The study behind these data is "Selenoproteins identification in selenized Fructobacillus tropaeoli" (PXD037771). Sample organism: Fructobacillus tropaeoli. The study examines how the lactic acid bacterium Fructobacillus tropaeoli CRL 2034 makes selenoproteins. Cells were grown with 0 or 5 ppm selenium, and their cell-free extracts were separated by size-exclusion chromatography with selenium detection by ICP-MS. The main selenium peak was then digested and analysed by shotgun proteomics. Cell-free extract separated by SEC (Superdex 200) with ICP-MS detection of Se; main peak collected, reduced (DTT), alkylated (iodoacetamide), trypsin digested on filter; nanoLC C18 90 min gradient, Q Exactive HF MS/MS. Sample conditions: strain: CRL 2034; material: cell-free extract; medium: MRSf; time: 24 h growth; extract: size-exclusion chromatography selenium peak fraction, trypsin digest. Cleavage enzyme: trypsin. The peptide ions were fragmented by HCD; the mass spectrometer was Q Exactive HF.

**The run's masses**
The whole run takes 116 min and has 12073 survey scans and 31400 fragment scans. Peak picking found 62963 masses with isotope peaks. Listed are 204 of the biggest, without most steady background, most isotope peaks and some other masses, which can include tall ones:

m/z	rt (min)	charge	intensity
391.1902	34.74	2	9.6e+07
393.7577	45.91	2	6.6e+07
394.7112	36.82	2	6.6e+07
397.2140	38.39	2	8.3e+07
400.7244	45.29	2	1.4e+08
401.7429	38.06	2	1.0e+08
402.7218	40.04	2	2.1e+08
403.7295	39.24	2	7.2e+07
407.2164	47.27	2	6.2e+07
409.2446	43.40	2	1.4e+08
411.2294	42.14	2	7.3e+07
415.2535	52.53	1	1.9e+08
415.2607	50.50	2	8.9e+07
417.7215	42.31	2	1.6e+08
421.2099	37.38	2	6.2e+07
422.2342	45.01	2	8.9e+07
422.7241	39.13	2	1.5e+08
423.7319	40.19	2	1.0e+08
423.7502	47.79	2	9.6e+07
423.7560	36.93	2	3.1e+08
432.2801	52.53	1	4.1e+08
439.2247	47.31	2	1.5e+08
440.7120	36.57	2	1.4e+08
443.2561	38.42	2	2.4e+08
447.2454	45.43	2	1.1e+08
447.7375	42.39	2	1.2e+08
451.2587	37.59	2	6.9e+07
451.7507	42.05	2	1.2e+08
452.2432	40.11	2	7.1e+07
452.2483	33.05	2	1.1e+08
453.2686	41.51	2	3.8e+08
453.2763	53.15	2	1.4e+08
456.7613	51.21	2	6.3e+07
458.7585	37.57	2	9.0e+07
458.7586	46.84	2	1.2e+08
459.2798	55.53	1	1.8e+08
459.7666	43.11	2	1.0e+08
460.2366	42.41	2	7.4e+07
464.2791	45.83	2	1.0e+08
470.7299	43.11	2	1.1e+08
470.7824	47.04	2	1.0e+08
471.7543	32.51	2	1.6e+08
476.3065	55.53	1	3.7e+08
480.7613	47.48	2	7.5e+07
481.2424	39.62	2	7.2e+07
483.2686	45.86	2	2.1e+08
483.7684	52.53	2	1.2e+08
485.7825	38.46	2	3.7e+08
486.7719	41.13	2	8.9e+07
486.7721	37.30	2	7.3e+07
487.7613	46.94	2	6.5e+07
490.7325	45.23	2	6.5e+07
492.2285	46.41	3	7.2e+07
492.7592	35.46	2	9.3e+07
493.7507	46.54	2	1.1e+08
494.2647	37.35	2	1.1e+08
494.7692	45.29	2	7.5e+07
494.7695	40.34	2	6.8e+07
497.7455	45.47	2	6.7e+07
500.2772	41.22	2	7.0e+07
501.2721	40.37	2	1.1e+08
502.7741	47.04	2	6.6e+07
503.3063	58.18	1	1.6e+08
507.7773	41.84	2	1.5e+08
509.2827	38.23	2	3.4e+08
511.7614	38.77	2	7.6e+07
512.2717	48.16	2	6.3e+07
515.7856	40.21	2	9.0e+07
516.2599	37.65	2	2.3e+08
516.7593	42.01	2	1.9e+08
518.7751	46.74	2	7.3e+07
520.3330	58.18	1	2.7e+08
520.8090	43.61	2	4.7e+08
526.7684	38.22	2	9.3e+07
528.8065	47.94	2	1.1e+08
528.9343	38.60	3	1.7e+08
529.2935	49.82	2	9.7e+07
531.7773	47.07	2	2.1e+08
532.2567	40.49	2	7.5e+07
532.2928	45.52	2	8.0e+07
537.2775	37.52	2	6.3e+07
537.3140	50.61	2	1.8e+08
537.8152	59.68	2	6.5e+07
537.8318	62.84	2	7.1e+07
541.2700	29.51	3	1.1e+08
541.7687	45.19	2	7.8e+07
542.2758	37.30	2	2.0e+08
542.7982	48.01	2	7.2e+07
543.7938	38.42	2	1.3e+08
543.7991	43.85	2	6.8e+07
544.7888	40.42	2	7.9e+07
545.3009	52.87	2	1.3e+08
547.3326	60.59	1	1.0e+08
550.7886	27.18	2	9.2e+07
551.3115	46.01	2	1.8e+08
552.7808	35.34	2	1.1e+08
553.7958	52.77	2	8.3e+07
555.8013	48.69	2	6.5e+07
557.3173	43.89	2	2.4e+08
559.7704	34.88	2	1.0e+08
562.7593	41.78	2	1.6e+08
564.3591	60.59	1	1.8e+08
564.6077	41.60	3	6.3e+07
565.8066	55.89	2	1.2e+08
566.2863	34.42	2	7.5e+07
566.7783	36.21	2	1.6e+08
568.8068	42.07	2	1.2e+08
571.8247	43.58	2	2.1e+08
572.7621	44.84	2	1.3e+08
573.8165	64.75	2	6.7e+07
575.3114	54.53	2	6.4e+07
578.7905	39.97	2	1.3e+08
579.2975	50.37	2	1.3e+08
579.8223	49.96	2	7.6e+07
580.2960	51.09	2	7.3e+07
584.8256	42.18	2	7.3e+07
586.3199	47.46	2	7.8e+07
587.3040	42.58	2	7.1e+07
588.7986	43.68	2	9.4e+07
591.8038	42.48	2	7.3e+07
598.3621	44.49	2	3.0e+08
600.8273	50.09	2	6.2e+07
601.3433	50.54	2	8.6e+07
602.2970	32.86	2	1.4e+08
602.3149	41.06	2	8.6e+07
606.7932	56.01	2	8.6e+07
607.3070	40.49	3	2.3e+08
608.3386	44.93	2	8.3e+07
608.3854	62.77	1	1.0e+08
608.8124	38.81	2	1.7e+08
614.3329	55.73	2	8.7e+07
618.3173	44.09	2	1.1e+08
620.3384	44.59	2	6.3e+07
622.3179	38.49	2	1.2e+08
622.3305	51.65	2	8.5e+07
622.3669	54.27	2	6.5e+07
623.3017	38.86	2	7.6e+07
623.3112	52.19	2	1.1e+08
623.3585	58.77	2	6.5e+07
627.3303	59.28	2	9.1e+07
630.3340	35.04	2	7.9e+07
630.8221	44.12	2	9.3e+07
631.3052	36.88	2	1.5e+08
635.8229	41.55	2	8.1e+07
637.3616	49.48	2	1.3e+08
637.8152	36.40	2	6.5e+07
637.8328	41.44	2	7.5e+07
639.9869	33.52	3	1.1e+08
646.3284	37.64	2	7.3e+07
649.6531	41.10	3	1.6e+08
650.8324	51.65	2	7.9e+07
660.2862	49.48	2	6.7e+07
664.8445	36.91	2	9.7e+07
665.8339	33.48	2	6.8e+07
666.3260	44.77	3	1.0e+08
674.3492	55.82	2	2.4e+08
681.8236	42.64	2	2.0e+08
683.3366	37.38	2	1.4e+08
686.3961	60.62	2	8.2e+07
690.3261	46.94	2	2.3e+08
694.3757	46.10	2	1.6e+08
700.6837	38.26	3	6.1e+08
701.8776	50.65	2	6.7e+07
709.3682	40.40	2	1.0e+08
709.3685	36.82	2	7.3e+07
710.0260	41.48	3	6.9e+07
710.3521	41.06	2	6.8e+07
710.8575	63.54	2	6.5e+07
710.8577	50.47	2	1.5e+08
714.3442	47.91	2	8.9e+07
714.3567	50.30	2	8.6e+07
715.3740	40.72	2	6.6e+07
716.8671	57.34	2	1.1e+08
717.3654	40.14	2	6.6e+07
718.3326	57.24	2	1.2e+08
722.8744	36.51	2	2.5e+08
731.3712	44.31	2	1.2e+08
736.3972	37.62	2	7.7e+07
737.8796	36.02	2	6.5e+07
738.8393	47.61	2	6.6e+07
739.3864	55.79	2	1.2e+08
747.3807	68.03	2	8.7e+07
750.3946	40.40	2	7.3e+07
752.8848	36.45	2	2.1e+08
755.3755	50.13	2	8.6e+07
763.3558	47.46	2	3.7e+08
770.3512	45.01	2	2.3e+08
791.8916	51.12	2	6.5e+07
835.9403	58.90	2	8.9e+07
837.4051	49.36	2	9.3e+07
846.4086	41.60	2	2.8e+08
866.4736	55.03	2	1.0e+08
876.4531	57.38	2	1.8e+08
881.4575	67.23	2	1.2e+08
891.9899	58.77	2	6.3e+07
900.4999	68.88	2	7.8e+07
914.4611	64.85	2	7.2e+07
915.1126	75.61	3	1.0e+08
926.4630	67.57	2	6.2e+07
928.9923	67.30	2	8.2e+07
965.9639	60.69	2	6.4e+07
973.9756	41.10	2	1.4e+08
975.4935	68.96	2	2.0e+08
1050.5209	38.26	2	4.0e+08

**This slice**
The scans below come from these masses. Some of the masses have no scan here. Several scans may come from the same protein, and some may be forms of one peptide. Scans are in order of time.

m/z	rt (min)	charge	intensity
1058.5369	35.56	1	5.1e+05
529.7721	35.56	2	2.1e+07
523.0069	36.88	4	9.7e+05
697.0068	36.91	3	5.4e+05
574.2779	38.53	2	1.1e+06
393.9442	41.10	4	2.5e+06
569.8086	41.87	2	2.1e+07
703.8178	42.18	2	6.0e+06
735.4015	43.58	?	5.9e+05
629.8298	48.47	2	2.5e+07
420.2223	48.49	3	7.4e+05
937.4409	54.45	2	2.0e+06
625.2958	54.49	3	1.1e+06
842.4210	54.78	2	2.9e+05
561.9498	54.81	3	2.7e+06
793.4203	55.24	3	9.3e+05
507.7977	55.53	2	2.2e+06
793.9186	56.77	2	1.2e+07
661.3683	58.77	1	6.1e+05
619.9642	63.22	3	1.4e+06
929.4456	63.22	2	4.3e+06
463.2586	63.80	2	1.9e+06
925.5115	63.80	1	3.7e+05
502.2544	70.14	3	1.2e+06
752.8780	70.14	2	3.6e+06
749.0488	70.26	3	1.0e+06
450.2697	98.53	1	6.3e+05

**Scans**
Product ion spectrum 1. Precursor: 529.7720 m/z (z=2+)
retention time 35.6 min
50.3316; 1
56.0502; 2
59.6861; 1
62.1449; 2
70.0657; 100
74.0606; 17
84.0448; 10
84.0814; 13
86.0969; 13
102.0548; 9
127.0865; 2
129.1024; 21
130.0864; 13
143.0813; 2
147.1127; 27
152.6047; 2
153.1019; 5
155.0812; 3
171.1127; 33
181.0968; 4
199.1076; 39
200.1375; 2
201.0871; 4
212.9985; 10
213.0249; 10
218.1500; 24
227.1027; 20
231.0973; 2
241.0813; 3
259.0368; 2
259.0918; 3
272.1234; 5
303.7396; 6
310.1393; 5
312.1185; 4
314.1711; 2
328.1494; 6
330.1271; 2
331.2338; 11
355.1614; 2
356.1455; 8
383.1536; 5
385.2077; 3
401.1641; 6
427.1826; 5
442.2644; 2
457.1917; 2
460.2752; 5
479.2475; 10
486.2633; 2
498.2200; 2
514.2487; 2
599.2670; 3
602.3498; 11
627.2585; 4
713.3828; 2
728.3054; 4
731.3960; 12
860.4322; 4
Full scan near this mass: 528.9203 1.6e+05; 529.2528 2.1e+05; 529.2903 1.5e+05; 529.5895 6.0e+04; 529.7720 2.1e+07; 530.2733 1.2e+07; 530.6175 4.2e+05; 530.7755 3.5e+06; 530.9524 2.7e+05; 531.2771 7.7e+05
Top candidate: TPEEAAEIAK
Match probability: 99%
Protein: RNA polymerase sigma factor SigA (sigA, A0A3F3GWJ7)
Fragment matches:
70.0657,Imm-P
74.0606,a1
84.0448,Imm-E-18
84.0814,Imm-K-17
86.0969,Imm-L/I
102.0548,Imm-E
129.1024,y1-18
130.0864,y1-17
143.0813,internal-AA
147.1127,y1
171.1127,a2
181.0968,b2-18
199.1076,b2
200.1375,y2-18
201.0871,internal-EA
218.1500,y2
227.1027,internal-PE
231.0973,internal-EE-28
241.0813,internal-EE-18
259.0918,internal-EE
272.1234,internal-EAA
310.1393,b3-18
312.1185,internal-EEA-18
314.1711,internal-AEI
328.1494,b3
330.1271,internal-EEA
331.2338,y3
356.1455,internal-PEE
385.2077,internal-AAEI
401.1641,internal-EEAA
427.1826,internal-PEEA
442.2644,y4-18
457.1917,b4
460.2752,y4
479.2475,y9^2
498.2200,internal-PEEAA
599.2670,b6
602.3498,y6
627.2585,internal-PEEAAE
713.3828,y7-18
728.3054,b7
731.3960,y7
860.4322,y8

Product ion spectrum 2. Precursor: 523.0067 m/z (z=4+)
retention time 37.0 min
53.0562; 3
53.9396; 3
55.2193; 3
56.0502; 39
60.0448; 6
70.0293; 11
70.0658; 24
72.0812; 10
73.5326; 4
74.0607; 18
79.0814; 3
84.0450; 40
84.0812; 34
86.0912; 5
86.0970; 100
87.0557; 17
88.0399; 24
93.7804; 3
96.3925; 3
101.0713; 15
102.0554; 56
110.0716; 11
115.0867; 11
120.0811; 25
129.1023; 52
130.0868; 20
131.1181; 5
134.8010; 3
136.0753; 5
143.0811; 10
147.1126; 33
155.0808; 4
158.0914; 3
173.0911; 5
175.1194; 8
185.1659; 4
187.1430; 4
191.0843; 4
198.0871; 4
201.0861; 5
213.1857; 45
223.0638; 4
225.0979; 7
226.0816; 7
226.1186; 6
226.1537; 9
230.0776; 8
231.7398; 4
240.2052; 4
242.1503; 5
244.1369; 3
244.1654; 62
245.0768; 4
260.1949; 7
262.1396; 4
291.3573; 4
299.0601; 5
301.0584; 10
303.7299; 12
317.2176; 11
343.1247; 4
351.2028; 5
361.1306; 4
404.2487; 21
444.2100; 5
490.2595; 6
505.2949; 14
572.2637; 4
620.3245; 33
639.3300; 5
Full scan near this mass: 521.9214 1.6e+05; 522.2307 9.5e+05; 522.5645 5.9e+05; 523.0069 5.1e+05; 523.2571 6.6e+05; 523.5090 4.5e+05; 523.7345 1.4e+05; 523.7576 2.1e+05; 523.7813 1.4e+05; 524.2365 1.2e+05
Top candidate: QNKPSKDELDNAEDTSGIK
Match probability: 90%
Protein: RNA polymerase sigma factor SigA (sigA, A0A3F3GWJ7)
Fragment matches:
60.0448,Imm-S
70.0658,Imm-P
74.0607,y1^2
84.0450,Imm-E-18
84.0812,Imm-K-17
86.0970,Imm-L/I
87.0557,Imm-N
88.0399,Imm-D
101.0713,a1
102.0554,Imm-E
129.1023,y1-18
130.0868,y1-17
147.1126,y1
225.0979,b2-18
226.0816,b2-17
226.1186,b4-17^2
260.1949,y2
317.2176,y3
404.2487,y4
505.2949,y5
620.3245,y6

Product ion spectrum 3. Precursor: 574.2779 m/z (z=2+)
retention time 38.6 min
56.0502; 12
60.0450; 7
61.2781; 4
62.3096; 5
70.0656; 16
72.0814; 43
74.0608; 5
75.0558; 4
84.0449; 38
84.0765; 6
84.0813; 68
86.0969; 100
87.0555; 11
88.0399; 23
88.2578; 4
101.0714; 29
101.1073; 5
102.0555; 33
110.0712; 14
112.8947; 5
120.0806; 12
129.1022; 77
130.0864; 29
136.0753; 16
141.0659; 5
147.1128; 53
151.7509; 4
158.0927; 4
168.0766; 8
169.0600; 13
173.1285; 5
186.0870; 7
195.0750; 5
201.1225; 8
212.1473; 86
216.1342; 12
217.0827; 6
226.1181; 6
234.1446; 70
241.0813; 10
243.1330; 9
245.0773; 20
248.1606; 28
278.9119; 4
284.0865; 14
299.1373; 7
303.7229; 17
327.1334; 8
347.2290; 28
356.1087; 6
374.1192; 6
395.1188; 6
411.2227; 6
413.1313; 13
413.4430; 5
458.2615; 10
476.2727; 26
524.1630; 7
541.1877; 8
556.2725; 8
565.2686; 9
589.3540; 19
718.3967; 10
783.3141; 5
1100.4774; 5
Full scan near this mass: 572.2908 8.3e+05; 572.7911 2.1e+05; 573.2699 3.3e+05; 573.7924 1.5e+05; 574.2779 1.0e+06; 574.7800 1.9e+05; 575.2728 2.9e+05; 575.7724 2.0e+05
Top candidate: QGDEEIELSK
Match probability: 99%
Protein: RNA polymerase sigma factor SigA (sigA, A0A3F3GWJ7)
Fragment matches:
60.0450,Imm-S
84.0449,Imm-E-18
84.0813,Imm-K-17
86.0969,Imm-L/I
88.0399,Imm-D
101.0714,a1
101.1073,Imm-K
102.0555,Imm-E
129.1022,y1-18
130.0864,y1-17
147.1128,y1
158.0927,a2
168.0766,b2-18
169.0600,b2-17
173.1285,internal-LS-28
186.0870,b2
201.1225,internal-LS
216.1342,y2-18
217.0827,internal-DE-28
234.1446,y2
243.1330,internal-EI
245.0773,internal-DE
284.0865,b3-17
347.2290,y3
356.1087,internal-DEE-18
374.1192,internal-DEE
413.1313,b4-17
458.2615,y4-18
476.2727,y4
541.1877,b5-18
565.2686,precursor-18^2
589.3540,y5
718.3967,y6
783.3141,b7-18

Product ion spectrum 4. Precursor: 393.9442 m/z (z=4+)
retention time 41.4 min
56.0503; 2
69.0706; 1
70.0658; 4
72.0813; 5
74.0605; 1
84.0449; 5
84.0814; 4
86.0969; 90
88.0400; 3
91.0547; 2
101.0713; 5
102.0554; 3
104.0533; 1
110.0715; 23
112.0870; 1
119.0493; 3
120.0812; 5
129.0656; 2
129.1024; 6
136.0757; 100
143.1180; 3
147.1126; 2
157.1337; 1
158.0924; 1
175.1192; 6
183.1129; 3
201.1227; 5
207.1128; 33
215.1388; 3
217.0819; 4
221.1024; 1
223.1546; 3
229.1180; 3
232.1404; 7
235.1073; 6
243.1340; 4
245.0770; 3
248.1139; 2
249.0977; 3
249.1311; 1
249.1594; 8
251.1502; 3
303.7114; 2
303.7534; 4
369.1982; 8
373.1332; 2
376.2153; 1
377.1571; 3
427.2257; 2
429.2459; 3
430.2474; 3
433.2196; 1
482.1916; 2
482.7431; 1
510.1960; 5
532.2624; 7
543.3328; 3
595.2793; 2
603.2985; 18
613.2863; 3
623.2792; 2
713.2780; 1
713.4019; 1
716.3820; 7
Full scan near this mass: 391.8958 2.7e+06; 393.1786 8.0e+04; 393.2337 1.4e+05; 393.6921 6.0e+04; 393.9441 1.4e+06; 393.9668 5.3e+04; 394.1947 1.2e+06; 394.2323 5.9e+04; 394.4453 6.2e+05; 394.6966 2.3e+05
Top candidate: AYLDEQHIAYHGR
Match probability: 99%
Protein: RNA polymerase sigma factor SigA (sigA, A0A3F3GWJ7)
Fragment matches:
84.0449,Imm-E-18
86.0969,Imm-L/I
88.0400,Imm-D
101.0713,Imm-Q
102.0554,Imm-E
110.0715,Imm-H
112.0870,Imm-R-17
136.0757,Imm-Y
158.0924,y1-17
175.1192,y1
201.1227,internal-LD-28
207.1128,a2
217.0819,internal-DE-28
223.1546,internal-HI-28
229.1180,internal-LD
232.1404,y2
235.1073,b2
245.0770,internal-DE
251.1502,internal-HI
369.1982,y3
373.1332,internal-DEQ
427.2257,y7^2
482.7431,y8-17^2
510.1960,internal-DEQH
532.2624,y4
603.2985,y5
613.2863,y10^2
716.3820,y6

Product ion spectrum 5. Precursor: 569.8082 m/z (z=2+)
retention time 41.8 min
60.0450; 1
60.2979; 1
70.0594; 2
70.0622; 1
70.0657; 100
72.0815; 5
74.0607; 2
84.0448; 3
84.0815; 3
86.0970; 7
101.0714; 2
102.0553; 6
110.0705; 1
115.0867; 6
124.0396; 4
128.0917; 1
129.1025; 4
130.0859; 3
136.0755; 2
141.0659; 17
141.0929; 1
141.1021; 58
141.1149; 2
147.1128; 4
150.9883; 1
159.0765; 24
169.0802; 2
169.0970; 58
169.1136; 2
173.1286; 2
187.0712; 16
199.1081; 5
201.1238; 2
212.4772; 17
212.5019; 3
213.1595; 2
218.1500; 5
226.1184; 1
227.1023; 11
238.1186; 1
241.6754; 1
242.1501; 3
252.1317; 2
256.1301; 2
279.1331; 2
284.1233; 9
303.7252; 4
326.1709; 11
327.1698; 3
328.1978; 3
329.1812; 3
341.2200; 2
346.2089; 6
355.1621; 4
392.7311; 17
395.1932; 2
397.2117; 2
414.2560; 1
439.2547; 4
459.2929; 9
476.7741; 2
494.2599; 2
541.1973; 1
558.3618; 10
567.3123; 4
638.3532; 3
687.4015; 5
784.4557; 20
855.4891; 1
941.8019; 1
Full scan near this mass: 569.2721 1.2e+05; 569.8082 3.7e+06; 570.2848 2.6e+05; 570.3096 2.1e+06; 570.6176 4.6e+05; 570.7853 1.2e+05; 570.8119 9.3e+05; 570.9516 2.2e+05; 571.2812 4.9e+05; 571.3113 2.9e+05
Top candidate: GEPAPEVLQAK
Match probability: 99%
Protein: RNA polymerase sigma factor SigA (sigA, A0A3F3GWJ7)
Fragment matches:
70.0657,Imm-P
72.0815,Imm-V
84.0448,Imm-E-18
84.0815,Imm-K-17
86.0970,Imm-L/I
101.0714,Imm-Q
102.0553,Imm-E
129.1025,y1-18
130.0859,y1-17
141.1021,internal-PA-28
147.1128,y1
159.0765,a2
169.0970,internal-PA
187.0712,b2
199.1081,internal-EP-28
201.1238,y2-17
213.1595,internal-VL
218.1500,y2
227.1023,internal-EP
242.1501,internal-LQ
256.1301,a3
284.1233,b3
326.1709,internal-PEV
328.1978,y3-18
329.1812,y3-17
341.2200,internal-VLQ
346.2089,y3
355.1621,b4
392.7311,y7^2
395.1932,internal-EPAP
439.2547,internal-PEVL
459.2929,y4
476.7741,y9^2
494.2599,internal-PAPEV
558.3618,y5
567.3123,internal-PEVLQ
638.3532,internal-PEVLQA
687.4015,y6
784.4557,y7
855.4891,y8

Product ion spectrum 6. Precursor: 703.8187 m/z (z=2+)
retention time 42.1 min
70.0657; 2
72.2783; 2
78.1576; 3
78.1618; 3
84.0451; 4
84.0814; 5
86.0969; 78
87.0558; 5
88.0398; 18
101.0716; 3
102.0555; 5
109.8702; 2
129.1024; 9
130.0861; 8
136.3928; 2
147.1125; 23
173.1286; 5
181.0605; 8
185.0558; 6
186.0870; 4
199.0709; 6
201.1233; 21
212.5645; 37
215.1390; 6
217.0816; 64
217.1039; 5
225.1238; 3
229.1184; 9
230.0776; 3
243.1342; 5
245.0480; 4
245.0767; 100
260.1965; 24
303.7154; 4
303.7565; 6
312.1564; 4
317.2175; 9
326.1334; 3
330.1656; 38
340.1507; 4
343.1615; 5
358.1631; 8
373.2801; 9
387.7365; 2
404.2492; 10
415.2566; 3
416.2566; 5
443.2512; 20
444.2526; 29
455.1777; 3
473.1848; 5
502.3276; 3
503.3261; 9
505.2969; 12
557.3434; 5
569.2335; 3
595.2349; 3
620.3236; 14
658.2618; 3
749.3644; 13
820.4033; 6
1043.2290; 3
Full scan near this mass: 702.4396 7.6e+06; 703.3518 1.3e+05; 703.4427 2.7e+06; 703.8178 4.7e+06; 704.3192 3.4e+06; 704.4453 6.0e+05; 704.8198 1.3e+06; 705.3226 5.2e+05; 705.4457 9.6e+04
Relative to scan 2, this peptide measures about 682.37 Da lighter. The peaks in common include that scan's y1, y2, y3, y4, y5 and y6.
Top candidate: DELDNAEDTSGIK
Match probability: 99%
Protein: RNA polymerase sigma factor SigA (sigA, A0A3F3GWJ7)
Fragment matches:
84.0451,Imm-E-18
84.0814,Imm-K-17
86.0969,Imm-L/I
87.0558,Imm-N
88.0398,a1
102.0555,Imm-E
129.1024,y1-18
130.0861,y1-17
147.1125,y1
186.0870,internal-NA
201.1233,internal-LD-28
215.1390,internal-EL-28
217.0816,a2
225.1238,internal-EL-18
229.1184,internal-LD
230.0776,internal-DN
243.1342,internal-EL
245.0767,b2
260.1965,y2
317.2175,y3
330.1656,a3
340.1507,b3-18
343.1615,internal-LDN
358.1631,b3
404.2492,y4
455.1777,b4-18
473.1848,b4
505.2969,y5
620.3236,y6
658.2618,b6
749.3644,y7
820.4033,y8

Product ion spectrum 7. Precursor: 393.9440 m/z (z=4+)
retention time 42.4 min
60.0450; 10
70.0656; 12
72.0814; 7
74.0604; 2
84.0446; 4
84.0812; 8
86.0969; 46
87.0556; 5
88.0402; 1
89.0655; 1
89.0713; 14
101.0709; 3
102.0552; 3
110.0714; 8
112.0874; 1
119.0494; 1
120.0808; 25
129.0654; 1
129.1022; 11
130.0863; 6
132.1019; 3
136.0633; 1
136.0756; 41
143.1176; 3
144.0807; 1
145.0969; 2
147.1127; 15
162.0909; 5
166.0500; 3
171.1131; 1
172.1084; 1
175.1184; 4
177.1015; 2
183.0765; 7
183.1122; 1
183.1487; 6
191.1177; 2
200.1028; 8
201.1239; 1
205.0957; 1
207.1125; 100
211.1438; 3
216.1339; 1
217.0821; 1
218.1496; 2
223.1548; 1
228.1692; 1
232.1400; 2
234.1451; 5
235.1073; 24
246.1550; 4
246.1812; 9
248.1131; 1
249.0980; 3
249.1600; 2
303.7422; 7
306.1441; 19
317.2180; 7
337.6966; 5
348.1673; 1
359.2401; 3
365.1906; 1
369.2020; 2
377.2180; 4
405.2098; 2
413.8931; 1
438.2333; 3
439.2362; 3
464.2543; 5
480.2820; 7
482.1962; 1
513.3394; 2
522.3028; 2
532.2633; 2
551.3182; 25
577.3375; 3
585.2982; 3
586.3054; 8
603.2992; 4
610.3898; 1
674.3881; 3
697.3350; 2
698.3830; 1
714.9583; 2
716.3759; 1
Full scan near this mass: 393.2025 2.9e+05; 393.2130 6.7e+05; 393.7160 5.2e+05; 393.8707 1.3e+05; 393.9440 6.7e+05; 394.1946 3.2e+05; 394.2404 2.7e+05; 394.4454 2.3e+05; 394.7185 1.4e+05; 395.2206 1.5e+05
The same precursor as scan 4. Recurring here: scan 4's b2, y1, y2, y3, y4, y5 and y6.
Top candidate: AYLDEQHIAYHGR
Match probability: 99%
Protein: RNA polymerase sigma factor SigA (sigA, A0A3F3GWJ7)
Fragment matches:
84.0446,Imm-E-18
86.0969,Imm-L/I
88.0402,Imm-D
101.0709,Imm-Q
102.0552,Imm-E
110.0714,Imm-H
112.0874,Imm-R-17
136.0756,Imm-Y
175.1184,y1
207.1125,a2
232.1400,y2
235.1073,b2
369.2020,y3
532.2633,y4
603.2992,y5
716.3759,y6
Probable second peptide in the scan: SFAYAVK (2+), giving y1 147.1127, y2 246.1812, b3 306.1441, y3 317.2180, y4 480.2820, y5 551.3182, y6 698.3830

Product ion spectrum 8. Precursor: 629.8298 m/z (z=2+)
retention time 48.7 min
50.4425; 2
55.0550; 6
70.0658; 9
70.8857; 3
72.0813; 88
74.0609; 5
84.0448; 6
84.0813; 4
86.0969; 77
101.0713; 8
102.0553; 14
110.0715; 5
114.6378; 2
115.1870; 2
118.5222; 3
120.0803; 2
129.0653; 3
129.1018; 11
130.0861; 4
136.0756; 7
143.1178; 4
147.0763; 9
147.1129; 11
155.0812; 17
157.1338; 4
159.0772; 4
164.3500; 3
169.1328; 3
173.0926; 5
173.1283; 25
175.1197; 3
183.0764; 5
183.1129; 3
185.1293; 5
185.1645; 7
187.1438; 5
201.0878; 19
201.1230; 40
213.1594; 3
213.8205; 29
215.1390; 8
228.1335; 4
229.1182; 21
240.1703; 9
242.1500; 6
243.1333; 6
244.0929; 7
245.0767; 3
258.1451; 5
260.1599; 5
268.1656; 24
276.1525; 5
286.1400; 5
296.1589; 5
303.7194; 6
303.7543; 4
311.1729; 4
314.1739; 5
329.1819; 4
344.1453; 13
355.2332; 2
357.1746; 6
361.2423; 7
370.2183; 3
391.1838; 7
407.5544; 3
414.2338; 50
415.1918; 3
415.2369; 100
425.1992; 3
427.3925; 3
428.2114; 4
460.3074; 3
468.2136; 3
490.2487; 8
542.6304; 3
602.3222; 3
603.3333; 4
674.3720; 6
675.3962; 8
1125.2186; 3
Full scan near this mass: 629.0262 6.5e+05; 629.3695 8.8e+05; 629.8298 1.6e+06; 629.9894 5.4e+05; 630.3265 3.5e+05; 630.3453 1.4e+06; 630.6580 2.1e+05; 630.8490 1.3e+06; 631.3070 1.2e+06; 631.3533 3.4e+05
Top candidate: VEDAGIAIVDEK
Match probability: 99%
Protein: RNA polymerase sigma factor SigA (sigA, A0A3F3GWJ7)
Fragment matches:
72.0813,Imm-V
84.0448,Imm-E-18
84.0813,Imm-K-17
86.0969,Imm-L/I
101.0713,internal-AG-28
102.0553,Imm-E
129.0653,internal-AG
129.1018,y1-18
130.0861,y1-17
147.1129,y1
157.1338,internal-IA-28
185.1293,internal-IA
185.1645,internal-IV-28
201.1230,a2
213.1594,internal-IV
229.1182,b2
242.1500,internal-AGI
244.0929,internal-DAG
245.0767,internal-ED
258.1451,y2-18
276.1525,y2
344.1453,b3
355.2332,internal-GIAI
357.1746,internal-DAGI
391.1838,y3
414.2338,y8-17^2
490.2487,y4
603.3333,y5
674.3720,y6

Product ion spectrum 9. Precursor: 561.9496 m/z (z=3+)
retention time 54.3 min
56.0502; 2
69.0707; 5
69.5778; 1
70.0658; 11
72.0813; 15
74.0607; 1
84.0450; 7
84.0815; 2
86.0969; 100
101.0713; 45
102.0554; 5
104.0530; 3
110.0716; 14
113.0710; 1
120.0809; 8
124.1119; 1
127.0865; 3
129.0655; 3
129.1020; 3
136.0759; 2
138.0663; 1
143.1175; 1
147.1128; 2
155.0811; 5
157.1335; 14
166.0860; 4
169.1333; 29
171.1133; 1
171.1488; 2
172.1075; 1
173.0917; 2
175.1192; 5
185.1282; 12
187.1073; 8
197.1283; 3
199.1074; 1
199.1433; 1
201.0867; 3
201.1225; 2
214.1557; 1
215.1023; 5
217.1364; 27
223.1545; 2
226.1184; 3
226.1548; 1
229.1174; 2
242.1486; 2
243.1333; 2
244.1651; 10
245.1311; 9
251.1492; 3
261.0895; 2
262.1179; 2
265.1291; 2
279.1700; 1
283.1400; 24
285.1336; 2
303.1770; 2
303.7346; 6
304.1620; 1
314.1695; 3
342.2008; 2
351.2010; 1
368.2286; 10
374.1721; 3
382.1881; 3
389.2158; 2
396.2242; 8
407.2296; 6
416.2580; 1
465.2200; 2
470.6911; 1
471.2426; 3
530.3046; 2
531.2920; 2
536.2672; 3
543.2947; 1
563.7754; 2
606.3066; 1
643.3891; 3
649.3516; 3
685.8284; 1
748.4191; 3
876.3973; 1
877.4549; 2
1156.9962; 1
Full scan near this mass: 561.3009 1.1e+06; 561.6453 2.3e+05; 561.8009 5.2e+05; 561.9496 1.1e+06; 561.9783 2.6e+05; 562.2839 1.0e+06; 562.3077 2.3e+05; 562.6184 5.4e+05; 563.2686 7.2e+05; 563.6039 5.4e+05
Top candidate: IAEPFHLDTENIER
Match probability: 99%
Protein: RNA polymerase sigma factor SigA (sigA, A0A3F3GWJ7)
Fragment matches:
70.0658,Imm-P
74.0607,Imm-T
84.0450,Imm-E-18
86.0969,Imm-L/I
102.0554,Imm-E
110.0716,Imm-H
120.0809,Imm-F
157.1335,a2
175.1192,y1
185.1282,b2
304.1620,y2
314.1695,b3
382.1881,internal-PFH
531.2920,y4
563.7754,y9^2
685.8284,y11^2
876.3973,y7
Probable second peptide in the scan: LMEVIEYPK (2+), giving y1 147.1128, y2 244.1651, b2 245.1311, b3 374.1721, y3 407.2296, y4 536.2672, y5 649.3516, y6 748.4191

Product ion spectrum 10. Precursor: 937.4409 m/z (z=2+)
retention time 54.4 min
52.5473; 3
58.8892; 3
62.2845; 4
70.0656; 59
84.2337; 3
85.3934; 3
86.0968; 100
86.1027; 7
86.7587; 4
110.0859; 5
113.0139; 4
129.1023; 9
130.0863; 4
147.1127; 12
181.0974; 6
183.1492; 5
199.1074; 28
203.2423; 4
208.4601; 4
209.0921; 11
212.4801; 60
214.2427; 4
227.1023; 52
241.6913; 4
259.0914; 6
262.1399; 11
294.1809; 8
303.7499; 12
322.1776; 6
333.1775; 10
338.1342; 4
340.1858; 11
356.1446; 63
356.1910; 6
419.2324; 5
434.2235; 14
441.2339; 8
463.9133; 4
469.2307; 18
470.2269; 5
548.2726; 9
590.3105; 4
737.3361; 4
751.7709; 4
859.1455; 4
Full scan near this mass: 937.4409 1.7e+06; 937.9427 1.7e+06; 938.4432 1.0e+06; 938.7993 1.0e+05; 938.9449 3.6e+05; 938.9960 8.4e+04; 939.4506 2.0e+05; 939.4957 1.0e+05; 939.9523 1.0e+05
Top candidate: EPLPEEIGAEM[Oxidation]DLTADK
Match probability: 90%
Protein: RNA polymerase sigma factor SigA (sigA, A0A3F3GWJ7)
Fragment matches:
70.0656,Imm-P
86.0968,Imm-L/I
129.1023,y1-18
130.0863,y1-17
147.1127,y1
199.1074,a2
209.0921,b2-18
227.1023,b2
259.0914,internal-EE
262.1399,y2
322.1776,b3-18
333.1775,y3
338.1342,internal-PEE-18
340.1858,b3
356.1446,internal-PEE
419.2324,b4-18
434.2235,y4
469.2307,internal-LPEE
548.2726,b5-18

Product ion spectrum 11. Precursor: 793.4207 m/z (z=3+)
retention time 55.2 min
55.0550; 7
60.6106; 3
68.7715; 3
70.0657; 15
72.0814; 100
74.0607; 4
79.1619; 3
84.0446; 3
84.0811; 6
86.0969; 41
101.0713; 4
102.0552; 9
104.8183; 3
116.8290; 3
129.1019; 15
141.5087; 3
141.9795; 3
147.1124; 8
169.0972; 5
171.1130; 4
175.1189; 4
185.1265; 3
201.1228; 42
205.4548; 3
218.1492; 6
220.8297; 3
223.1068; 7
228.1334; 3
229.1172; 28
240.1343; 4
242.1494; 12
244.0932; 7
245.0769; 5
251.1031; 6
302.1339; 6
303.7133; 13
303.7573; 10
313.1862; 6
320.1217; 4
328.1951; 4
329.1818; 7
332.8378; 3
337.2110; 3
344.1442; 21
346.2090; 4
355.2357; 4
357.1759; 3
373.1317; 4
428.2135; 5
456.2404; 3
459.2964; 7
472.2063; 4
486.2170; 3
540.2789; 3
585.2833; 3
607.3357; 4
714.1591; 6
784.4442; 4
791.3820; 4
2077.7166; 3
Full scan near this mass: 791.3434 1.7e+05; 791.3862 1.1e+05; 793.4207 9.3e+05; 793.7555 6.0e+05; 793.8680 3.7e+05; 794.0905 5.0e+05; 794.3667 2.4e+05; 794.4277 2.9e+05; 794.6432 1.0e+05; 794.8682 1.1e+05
Relative to scan 8, this peptide measures about 1119.60 Da heavier. Shared peaks include that scan's b2, b3 and y1.
Top candidate: VEDAGIAIVDEKGEPAPEVLQAK
Match probability: 90%
Protein: RNA polymerase sigma factor SigA (sigA, A0A3F3GWJ7)
Fragment matches:
70.0657,Imm-P
72.0814,Imm-V
74.0607,y1^2
84.0446,Imm-E-18
84.0811,Imm-K-17
86.0969,Imm-L/I
101.0713,Imm-Q
102.0552,Imm-E
129.1019,y1-18
147.1124,y1
169.0972,internal-PA
171.1130,internal-GI
185.1265,internal-IA
201.1228,a2
218.1492,y2
229.1172,b2
242.1494,internal-LQ
244.0932,internal-DAG
245.0769,internal-ED
313.1862,internal-LQA
328.1951,y3-18
329.1818,y3-17
344.1442,b3
346.2090,y3
355.2357,internal-GIAI
357.1759,internal-DAGI
373.1317,internal-EDAG
459.2964,y4
472.2063,b5
585.2833,b6
784.4442,y7

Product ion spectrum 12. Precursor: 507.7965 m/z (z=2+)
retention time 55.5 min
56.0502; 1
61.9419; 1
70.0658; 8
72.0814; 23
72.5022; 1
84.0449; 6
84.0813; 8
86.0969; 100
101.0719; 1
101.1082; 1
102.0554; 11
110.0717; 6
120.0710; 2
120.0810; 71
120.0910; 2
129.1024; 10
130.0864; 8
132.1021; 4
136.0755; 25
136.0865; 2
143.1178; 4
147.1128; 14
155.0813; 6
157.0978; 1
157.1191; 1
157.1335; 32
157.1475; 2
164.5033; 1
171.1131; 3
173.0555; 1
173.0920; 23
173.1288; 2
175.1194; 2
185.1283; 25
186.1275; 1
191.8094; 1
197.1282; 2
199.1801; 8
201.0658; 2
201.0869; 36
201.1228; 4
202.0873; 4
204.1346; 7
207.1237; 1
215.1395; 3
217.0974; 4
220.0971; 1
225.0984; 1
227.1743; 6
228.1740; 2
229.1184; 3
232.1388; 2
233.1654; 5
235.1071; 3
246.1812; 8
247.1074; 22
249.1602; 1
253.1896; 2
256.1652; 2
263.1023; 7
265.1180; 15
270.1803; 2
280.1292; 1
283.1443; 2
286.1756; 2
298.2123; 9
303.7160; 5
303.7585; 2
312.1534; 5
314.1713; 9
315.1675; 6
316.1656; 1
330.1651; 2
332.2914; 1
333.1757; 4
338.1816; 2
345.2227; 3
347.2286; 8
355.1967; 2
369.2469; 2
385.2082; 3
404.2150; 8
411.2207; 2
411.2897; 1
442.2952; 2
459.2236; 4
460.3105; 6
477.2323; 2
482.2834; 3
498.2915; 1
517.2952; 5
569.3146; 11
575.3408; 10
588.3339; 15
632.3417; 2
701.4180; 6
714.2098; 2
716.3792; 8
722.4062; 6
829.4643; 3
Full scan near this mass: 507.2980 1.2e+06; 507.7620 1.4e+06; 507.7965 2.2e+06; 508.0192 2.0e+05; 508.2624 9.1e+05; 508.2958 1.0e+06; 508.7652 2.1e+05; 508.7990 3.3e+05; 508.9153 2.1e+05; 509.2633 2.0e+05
Top candidate: AELLALAEGK
Match probability: 99%
Protein: RNA polymerase sigma factor SigA (sigA, A0A3F3GWJ7)
Fragment matches:
84.0449,Imm-E-18
84.0813,Imm-K-17
86.0969,Imm-L/I
101.1082,Imm-K
102.0554,Imm-E
129.1024,y1-18
130.0864,y1-17
147.1128,y1
173.0920,a2
201.0869,b2
204.1346,y2
256.1652,internal-ALA
286.1756,a3
314.1713,b3
315.1675,y3-18
333.1757,y3
369.2469,internal-LALA
385.2082,internal-ALAE
404.2150,y4
498.2915,b5
517.2952,y5
588.3339,y6
701.4180,y7
Probable second peptide in the scan: AILFSHLGR (2+), giving y1 175.1194, b2 185.1283, y2 232.1388, b3 298.2123, y3 345.2227, y4 482.2834, y5 569.3146, y6 716.3792, y7 829.4643

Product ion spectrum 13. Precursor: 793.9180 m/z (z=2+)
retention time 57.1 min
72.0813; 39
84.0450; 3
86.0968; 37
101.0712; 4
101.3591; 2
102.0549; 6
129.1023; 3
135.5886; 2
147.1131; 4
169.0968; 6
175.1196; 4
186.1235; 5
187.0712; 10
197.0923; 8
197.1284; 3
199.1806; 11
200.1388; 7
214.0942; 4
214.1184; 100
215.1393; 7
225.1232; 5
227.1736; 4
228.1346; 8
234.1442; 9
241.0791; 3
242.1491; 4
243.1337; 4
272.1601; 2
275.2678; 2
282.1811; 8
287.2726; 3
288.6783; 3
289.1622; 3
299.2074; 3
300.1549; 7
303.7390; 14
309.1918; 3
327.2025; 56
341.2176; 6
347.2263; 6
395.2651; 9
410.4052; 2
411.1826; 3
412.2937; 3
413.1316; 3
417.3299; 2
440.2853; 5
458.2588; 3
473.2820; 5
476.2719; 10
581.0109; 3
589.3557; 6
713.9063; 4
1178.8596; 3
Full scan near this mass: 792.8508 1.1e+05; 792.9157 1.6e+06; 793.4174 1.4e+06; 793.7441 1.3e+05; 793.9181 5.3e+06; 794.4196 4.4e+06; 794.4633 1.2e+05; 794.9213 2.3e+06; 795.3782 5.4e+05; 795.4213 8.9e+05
Compared with scan 3, this peptide measures about 439.28 Da heavier. The peaks in common include that scan's y1, y2, y3, y4 and y5.
Top candidate: VNLLQGDEEIELSK
Match probability: 99%
Protein: RNA polymerase sigma factor SigA (sigA, A0A3F3GWJ7)
Fragment matches:
72.0813,Imm-V
84.0450,Imm-E-18
86.0968,Imm-L/I
101.0712,Imm-Q
102.0549,Imm-E
129.1023,y1-18
147.1131,y1
186.1235,a2
197.0923,b2-17
199.1806,internal-LL-28
200.1388,internal-NL-28
214.1184,b2
215.1393,internal-EI-28
225.1232,internal-EI-18
227.1736,internal-LL
228.1346,internal-NL
234.1442,y2
242.1491,internal-LQ
243.1337,internal-EI
299.2074,a3
309.1918,b3-18
327.2025,b3
341.2176,internal-NLL
347.2263,y3
412.2937,a4
440.2853,b4
458.2588,y4-18
476.2719,y4
589.3557,y5

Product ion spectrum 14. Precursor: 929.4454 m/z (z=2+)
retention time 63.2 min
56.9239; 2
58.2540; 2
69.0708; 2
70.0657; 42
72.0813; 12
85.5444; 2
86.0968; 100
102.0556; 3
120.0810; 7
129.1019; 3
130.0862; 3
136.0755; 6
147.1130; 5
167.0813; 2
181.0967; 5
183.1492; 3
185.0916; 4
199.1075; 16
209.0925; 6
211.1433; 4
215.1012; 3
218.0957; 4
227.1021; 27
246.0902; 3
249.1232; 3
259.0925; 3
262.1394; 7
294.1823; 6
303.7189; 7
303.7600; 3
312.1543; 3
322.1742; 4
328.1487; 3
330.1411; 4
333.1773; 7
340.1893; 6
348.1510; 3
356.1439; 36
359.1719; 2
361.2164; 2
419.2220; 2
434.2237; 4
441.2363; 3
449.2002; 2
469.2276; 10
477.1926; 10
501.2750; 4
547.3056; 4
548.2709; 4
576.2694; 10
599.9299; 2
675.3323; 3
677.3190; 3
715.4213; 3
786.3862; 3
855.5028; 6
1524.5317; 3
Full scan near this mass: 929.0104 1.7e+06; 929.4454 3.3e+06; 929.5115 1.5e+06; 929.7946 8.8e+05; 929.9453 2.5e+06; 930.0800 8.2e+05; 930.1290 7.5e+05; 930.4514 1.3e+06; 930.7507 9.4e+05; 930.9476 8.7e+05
Relative to scan 10, this peptide measures about 15.99 Da lighter. The peaks in common include scan 10's b2, b3, y1, y2, y3 and y4.
Top candidate: EPLPEEIGAEMDLTADK
Match probability: 90%
Protein: RNA polymerase sigma factor SigA (sigA, A0A3F3GWJ7)
Fragment matches:
70.0657,Imm-P
86.0968,Imm-L/I
102.0556,a1
129.1019,y1-18
130.0862,y1-17
147.1130,y1
183.1492,internal-PL-28
199.1075,a2
209.0925,b2-18
211.1433,internal-PL
227.1021,b2
259.0925,internal-EE
262.1394,y2
322.1742,b3-18
333.1773,y3
340.1893,b3
356.1439,internal-PEE
419.2220,b4-18
434.2237,y4
469.2276,internal-LPEE
547.3056,y5
548.2709,b5-18
677.3190,b6-18

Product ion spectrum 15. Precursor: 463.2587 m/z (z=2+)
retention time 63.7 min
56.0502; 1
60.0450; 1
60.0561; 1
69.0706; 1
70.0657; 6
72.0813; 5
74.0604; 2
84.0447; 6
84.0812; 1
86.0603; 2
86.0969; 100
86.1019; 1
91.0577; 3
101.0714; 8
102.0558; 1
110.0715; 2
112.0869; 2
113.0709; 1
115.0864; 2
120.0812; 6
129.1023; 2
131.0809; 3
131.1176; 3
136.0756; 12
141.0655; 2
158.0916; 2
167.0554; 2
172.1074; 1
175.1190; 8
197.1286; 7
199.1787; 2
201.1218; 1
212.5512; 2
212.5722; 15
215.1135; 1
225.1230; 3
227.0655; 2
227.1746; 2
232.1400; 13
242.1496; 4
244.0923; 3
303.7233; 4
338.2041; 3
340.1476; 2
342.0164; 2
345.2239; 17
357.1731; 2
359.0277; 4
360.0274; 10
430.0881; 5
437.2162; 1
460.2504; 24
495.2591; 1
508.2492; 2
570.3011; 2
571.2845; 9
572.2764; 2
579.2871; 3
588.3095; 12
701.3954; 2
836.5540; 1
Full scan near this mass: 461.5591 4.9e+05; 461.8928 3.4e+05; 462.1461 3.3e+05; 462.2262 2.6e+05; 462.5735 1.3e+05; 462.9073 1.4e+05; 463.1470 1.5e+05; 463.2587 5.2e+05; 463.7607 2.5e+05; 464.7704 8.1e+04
Top candidate: [Gln->pyro-Glu]-QLLQDLGR
Match probability: 99%
Protein: RNA polymerase sigma factor SigA (sigA, A0A3F3GWJ7)
Fragment matches:
84.0447,a1
86.0969,Imm-L/I
101.0714,Imm-Q
112.0869,Imm-R-17
158.0916,y1-17
175.1190,y1
197.1286,a2
199.1787,internal-LL-28
215.1135,y2-17
225.1230,b2
227.1746,internal-LL
232.1400,y2
242.1496,internal-LQ
244.0923,internal-QD
338.2041,b3
345.2239,y3
460.2504,y4
570.3011,y5-18
571.2845,y5-17
588.3095,y5
701.3954,y6

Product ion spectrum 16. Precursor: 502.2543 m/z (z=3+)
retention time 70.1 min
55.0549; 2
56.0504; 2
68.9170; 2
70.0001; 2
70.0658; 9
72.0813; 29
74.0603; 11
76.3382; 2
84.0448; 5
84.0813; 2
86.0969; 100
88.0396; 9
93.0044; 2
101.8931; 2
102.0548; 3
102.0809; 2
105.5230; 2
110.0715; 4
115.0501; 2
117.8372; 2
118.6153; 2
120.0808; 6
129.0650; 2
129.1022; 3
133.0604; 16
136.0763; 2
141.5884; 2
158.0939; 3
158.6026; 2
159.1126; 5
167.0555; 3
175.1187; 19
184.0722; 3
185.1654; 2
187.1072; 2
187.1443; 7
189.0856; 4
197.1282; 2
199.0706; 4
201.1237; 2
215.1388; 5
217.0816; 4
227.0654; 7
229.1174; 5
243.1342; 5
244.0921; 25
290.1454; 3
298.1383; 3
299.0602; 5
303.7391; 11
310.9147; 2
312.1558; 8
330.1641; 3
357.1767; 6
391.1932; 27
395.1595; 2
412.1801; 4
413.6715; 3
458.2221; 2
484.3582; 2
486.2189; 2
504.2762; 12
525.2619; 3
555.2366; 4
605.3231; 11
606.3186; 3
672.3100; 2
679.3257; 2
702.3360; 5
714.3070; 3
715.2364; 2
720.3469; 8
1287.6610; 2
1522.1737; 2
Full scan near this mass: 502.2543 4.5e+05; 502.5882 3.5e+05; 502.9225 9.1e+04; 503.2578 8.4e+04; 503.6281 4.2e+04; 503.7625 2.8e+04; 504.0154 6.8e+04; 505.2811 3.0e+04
Top candidate: DQLESVLDTLTDR
Match probability: 99%
Protein: RNA polymerase sigma factor SigA (sigA, A0A3F3GWJ7)
Fragment matches:
72.0813,Imm-V
74.0603,Imm-T
84.0448,Imm-E-18
86.0969,Imm-L/I
88.0396,a1
102.0548,Imm-E
158.0939,y1-17
159.1126,internal-SV-28
175.1187,y1
187.1072,internal-SV
187.1443,internal-TL-28
189.0856,internal-ES-28
197.1282,internal-TL-18
199.0706,internal-ES-18
201.1237,internal-LD-28
215.1388,internal-TL
217.0816,internal-ES
227.0654,b2-17
229.1174,internal-LD
243.1342,internal-LE
244.0921,b2
290.1454,y2
312.1558,internal-LES-18
330.1641,internal-LES
357.1767,b3
391.1932,y3
458.2221,a4
486.2189,b4
504.2762,y4
555.2366,b5-18
605.3231,y5
702.3360,y6-18
720.3469,y6

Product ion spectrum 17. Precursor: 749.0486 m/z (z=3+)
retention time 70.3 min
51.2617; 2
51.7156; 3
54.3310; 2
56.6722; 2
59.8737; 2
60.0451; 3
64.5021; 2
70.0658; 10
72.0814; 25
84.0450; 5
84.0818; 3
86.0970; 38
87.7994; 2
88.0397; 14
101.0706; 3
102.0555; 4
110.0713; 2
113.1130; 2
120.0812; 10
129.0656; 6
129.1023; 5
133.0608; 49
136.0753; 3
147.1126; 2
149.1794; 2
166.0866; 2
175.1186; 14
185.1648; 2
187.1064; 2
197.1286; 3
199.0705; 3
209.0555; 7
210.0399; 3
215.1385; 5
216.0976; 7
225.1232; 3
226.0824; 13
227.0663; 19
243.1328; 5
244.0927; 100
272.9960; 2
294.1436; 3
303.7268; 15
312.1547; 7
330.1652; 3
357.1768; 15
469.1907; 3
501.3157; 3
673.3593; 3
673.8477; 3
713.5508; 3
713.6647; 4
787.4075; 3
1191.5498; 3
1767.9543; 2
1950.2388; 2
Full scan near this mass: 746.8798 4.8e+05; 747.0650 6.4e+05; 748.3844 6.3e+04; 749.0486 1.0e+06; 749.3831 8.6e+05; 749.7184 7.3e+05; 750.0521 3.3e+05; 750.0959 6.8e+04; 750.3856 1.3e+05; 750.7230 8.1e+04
Against scan 16, the neutral mass is about 740.38 Da heavier. Shared peaks include that scan's b2, b3 and y1.
Top candidate: DQLESVLDTLTDREENVLR
Match probability: 90%
Protein: RNA polymerase sigma factor SigA (sigA, A0A3F3GWJ7)
Fragment matches:
60.0451,Imm-S
72.0814,Imm-V
84.0450,Imm-E-18
86.0970,Imm-L/I
88.0397,a1
101.0706,Imm-Q
102.0555,Imm-E
175.1186,y1
187.1064,internal-SV
197.1286,internal-TL-18
215.1385,internal-TL
216.0976,a2
225.1232,internal-LE-18
226.0824,b2-18
227.0663,b2-17
243.1328,internal-LE
244.0927,b2
312.1547,internal-LES-18
330.1652,internal-LES
357.1768,b3
469.1907,b4-17
501.3157,y4
673.3593,y11^2
787.4075,y13^2

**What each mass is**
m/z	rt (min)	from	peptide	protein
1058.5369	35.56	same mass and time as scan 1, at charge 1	TPEEAAEIAK	sigA
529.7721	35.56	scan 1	TPEEAAEIAK	sigA
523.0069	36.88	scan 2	QNKPSKDELDNAEDTSGIK	sigA
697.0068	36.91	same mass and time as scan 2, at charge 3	QNKPSKDELDNAEDTSGIK	sigA
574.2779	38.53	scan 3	QGDEEIELSK	sigA
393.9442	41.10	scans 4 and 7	AYLDEQHIAYHGR	sigA
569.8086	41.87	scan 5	GEPAPEVLQAK	sigA
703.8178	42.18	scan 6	DELDNAEDTSGIK	sigA
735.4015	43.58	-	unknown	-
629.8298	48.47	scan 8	VEDAGIAIVDEK	sigA
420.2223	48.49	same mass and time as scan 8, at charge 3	VEDAGIAIVDEK	sigA
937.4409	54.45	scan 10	EPLPEEIGAEM[Oxidation]DLTADK	sigA
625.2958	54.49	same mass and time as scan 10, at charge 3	EPLPEEIGAEM[Oxidation]DLTADK	sigA
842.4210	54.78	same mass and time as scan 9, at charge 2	IAEPFHLDTENIER	sigA
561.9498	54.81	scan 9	IAEPFHLDTENIER	sigA
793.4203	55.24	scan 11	VEDAGIAIVDEKGEPAPEVLQAK	sigA
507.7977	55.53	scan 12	AELLALAEGK	sigA
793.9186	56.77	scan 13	VNLLQGDEEIELSK	sigA
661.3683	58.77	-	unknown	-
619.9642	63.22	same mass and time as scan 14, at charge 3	EPLPEEIGAEMDLTADK	sigA
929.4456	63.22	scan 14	EPLPEEIGAEMDLTADK	sigA
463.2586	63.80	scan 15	[Gln->pyro-Glu]-QLLQDLGR	sigA
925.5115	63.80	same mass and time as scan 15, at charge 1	[Gln->pyro-Glu]-QLLQDLGR	sigA
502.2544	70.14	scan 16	DQLESVLDTLTDR	sigA
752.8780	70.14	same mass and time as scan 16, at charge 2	DQLESVLDTLTDR	sigA
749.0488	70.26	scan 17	DQLESVLDTLTDREENVLR	sigA
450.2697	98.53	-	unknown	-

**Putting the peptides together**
- Scans 1, 2, 3, 4, 5, 6, 7, 8, 9, 10, 11, 12, 13, 14, 15, 16 and 17: 15 peptides of RNA polymerase sigma factor SigA (sigA, A0A3F3GWJ7). These scans cover residues 15-27, 31-50, 94-107, 112-153, 168-181, 284-308 and 357-375 of its 429 residues.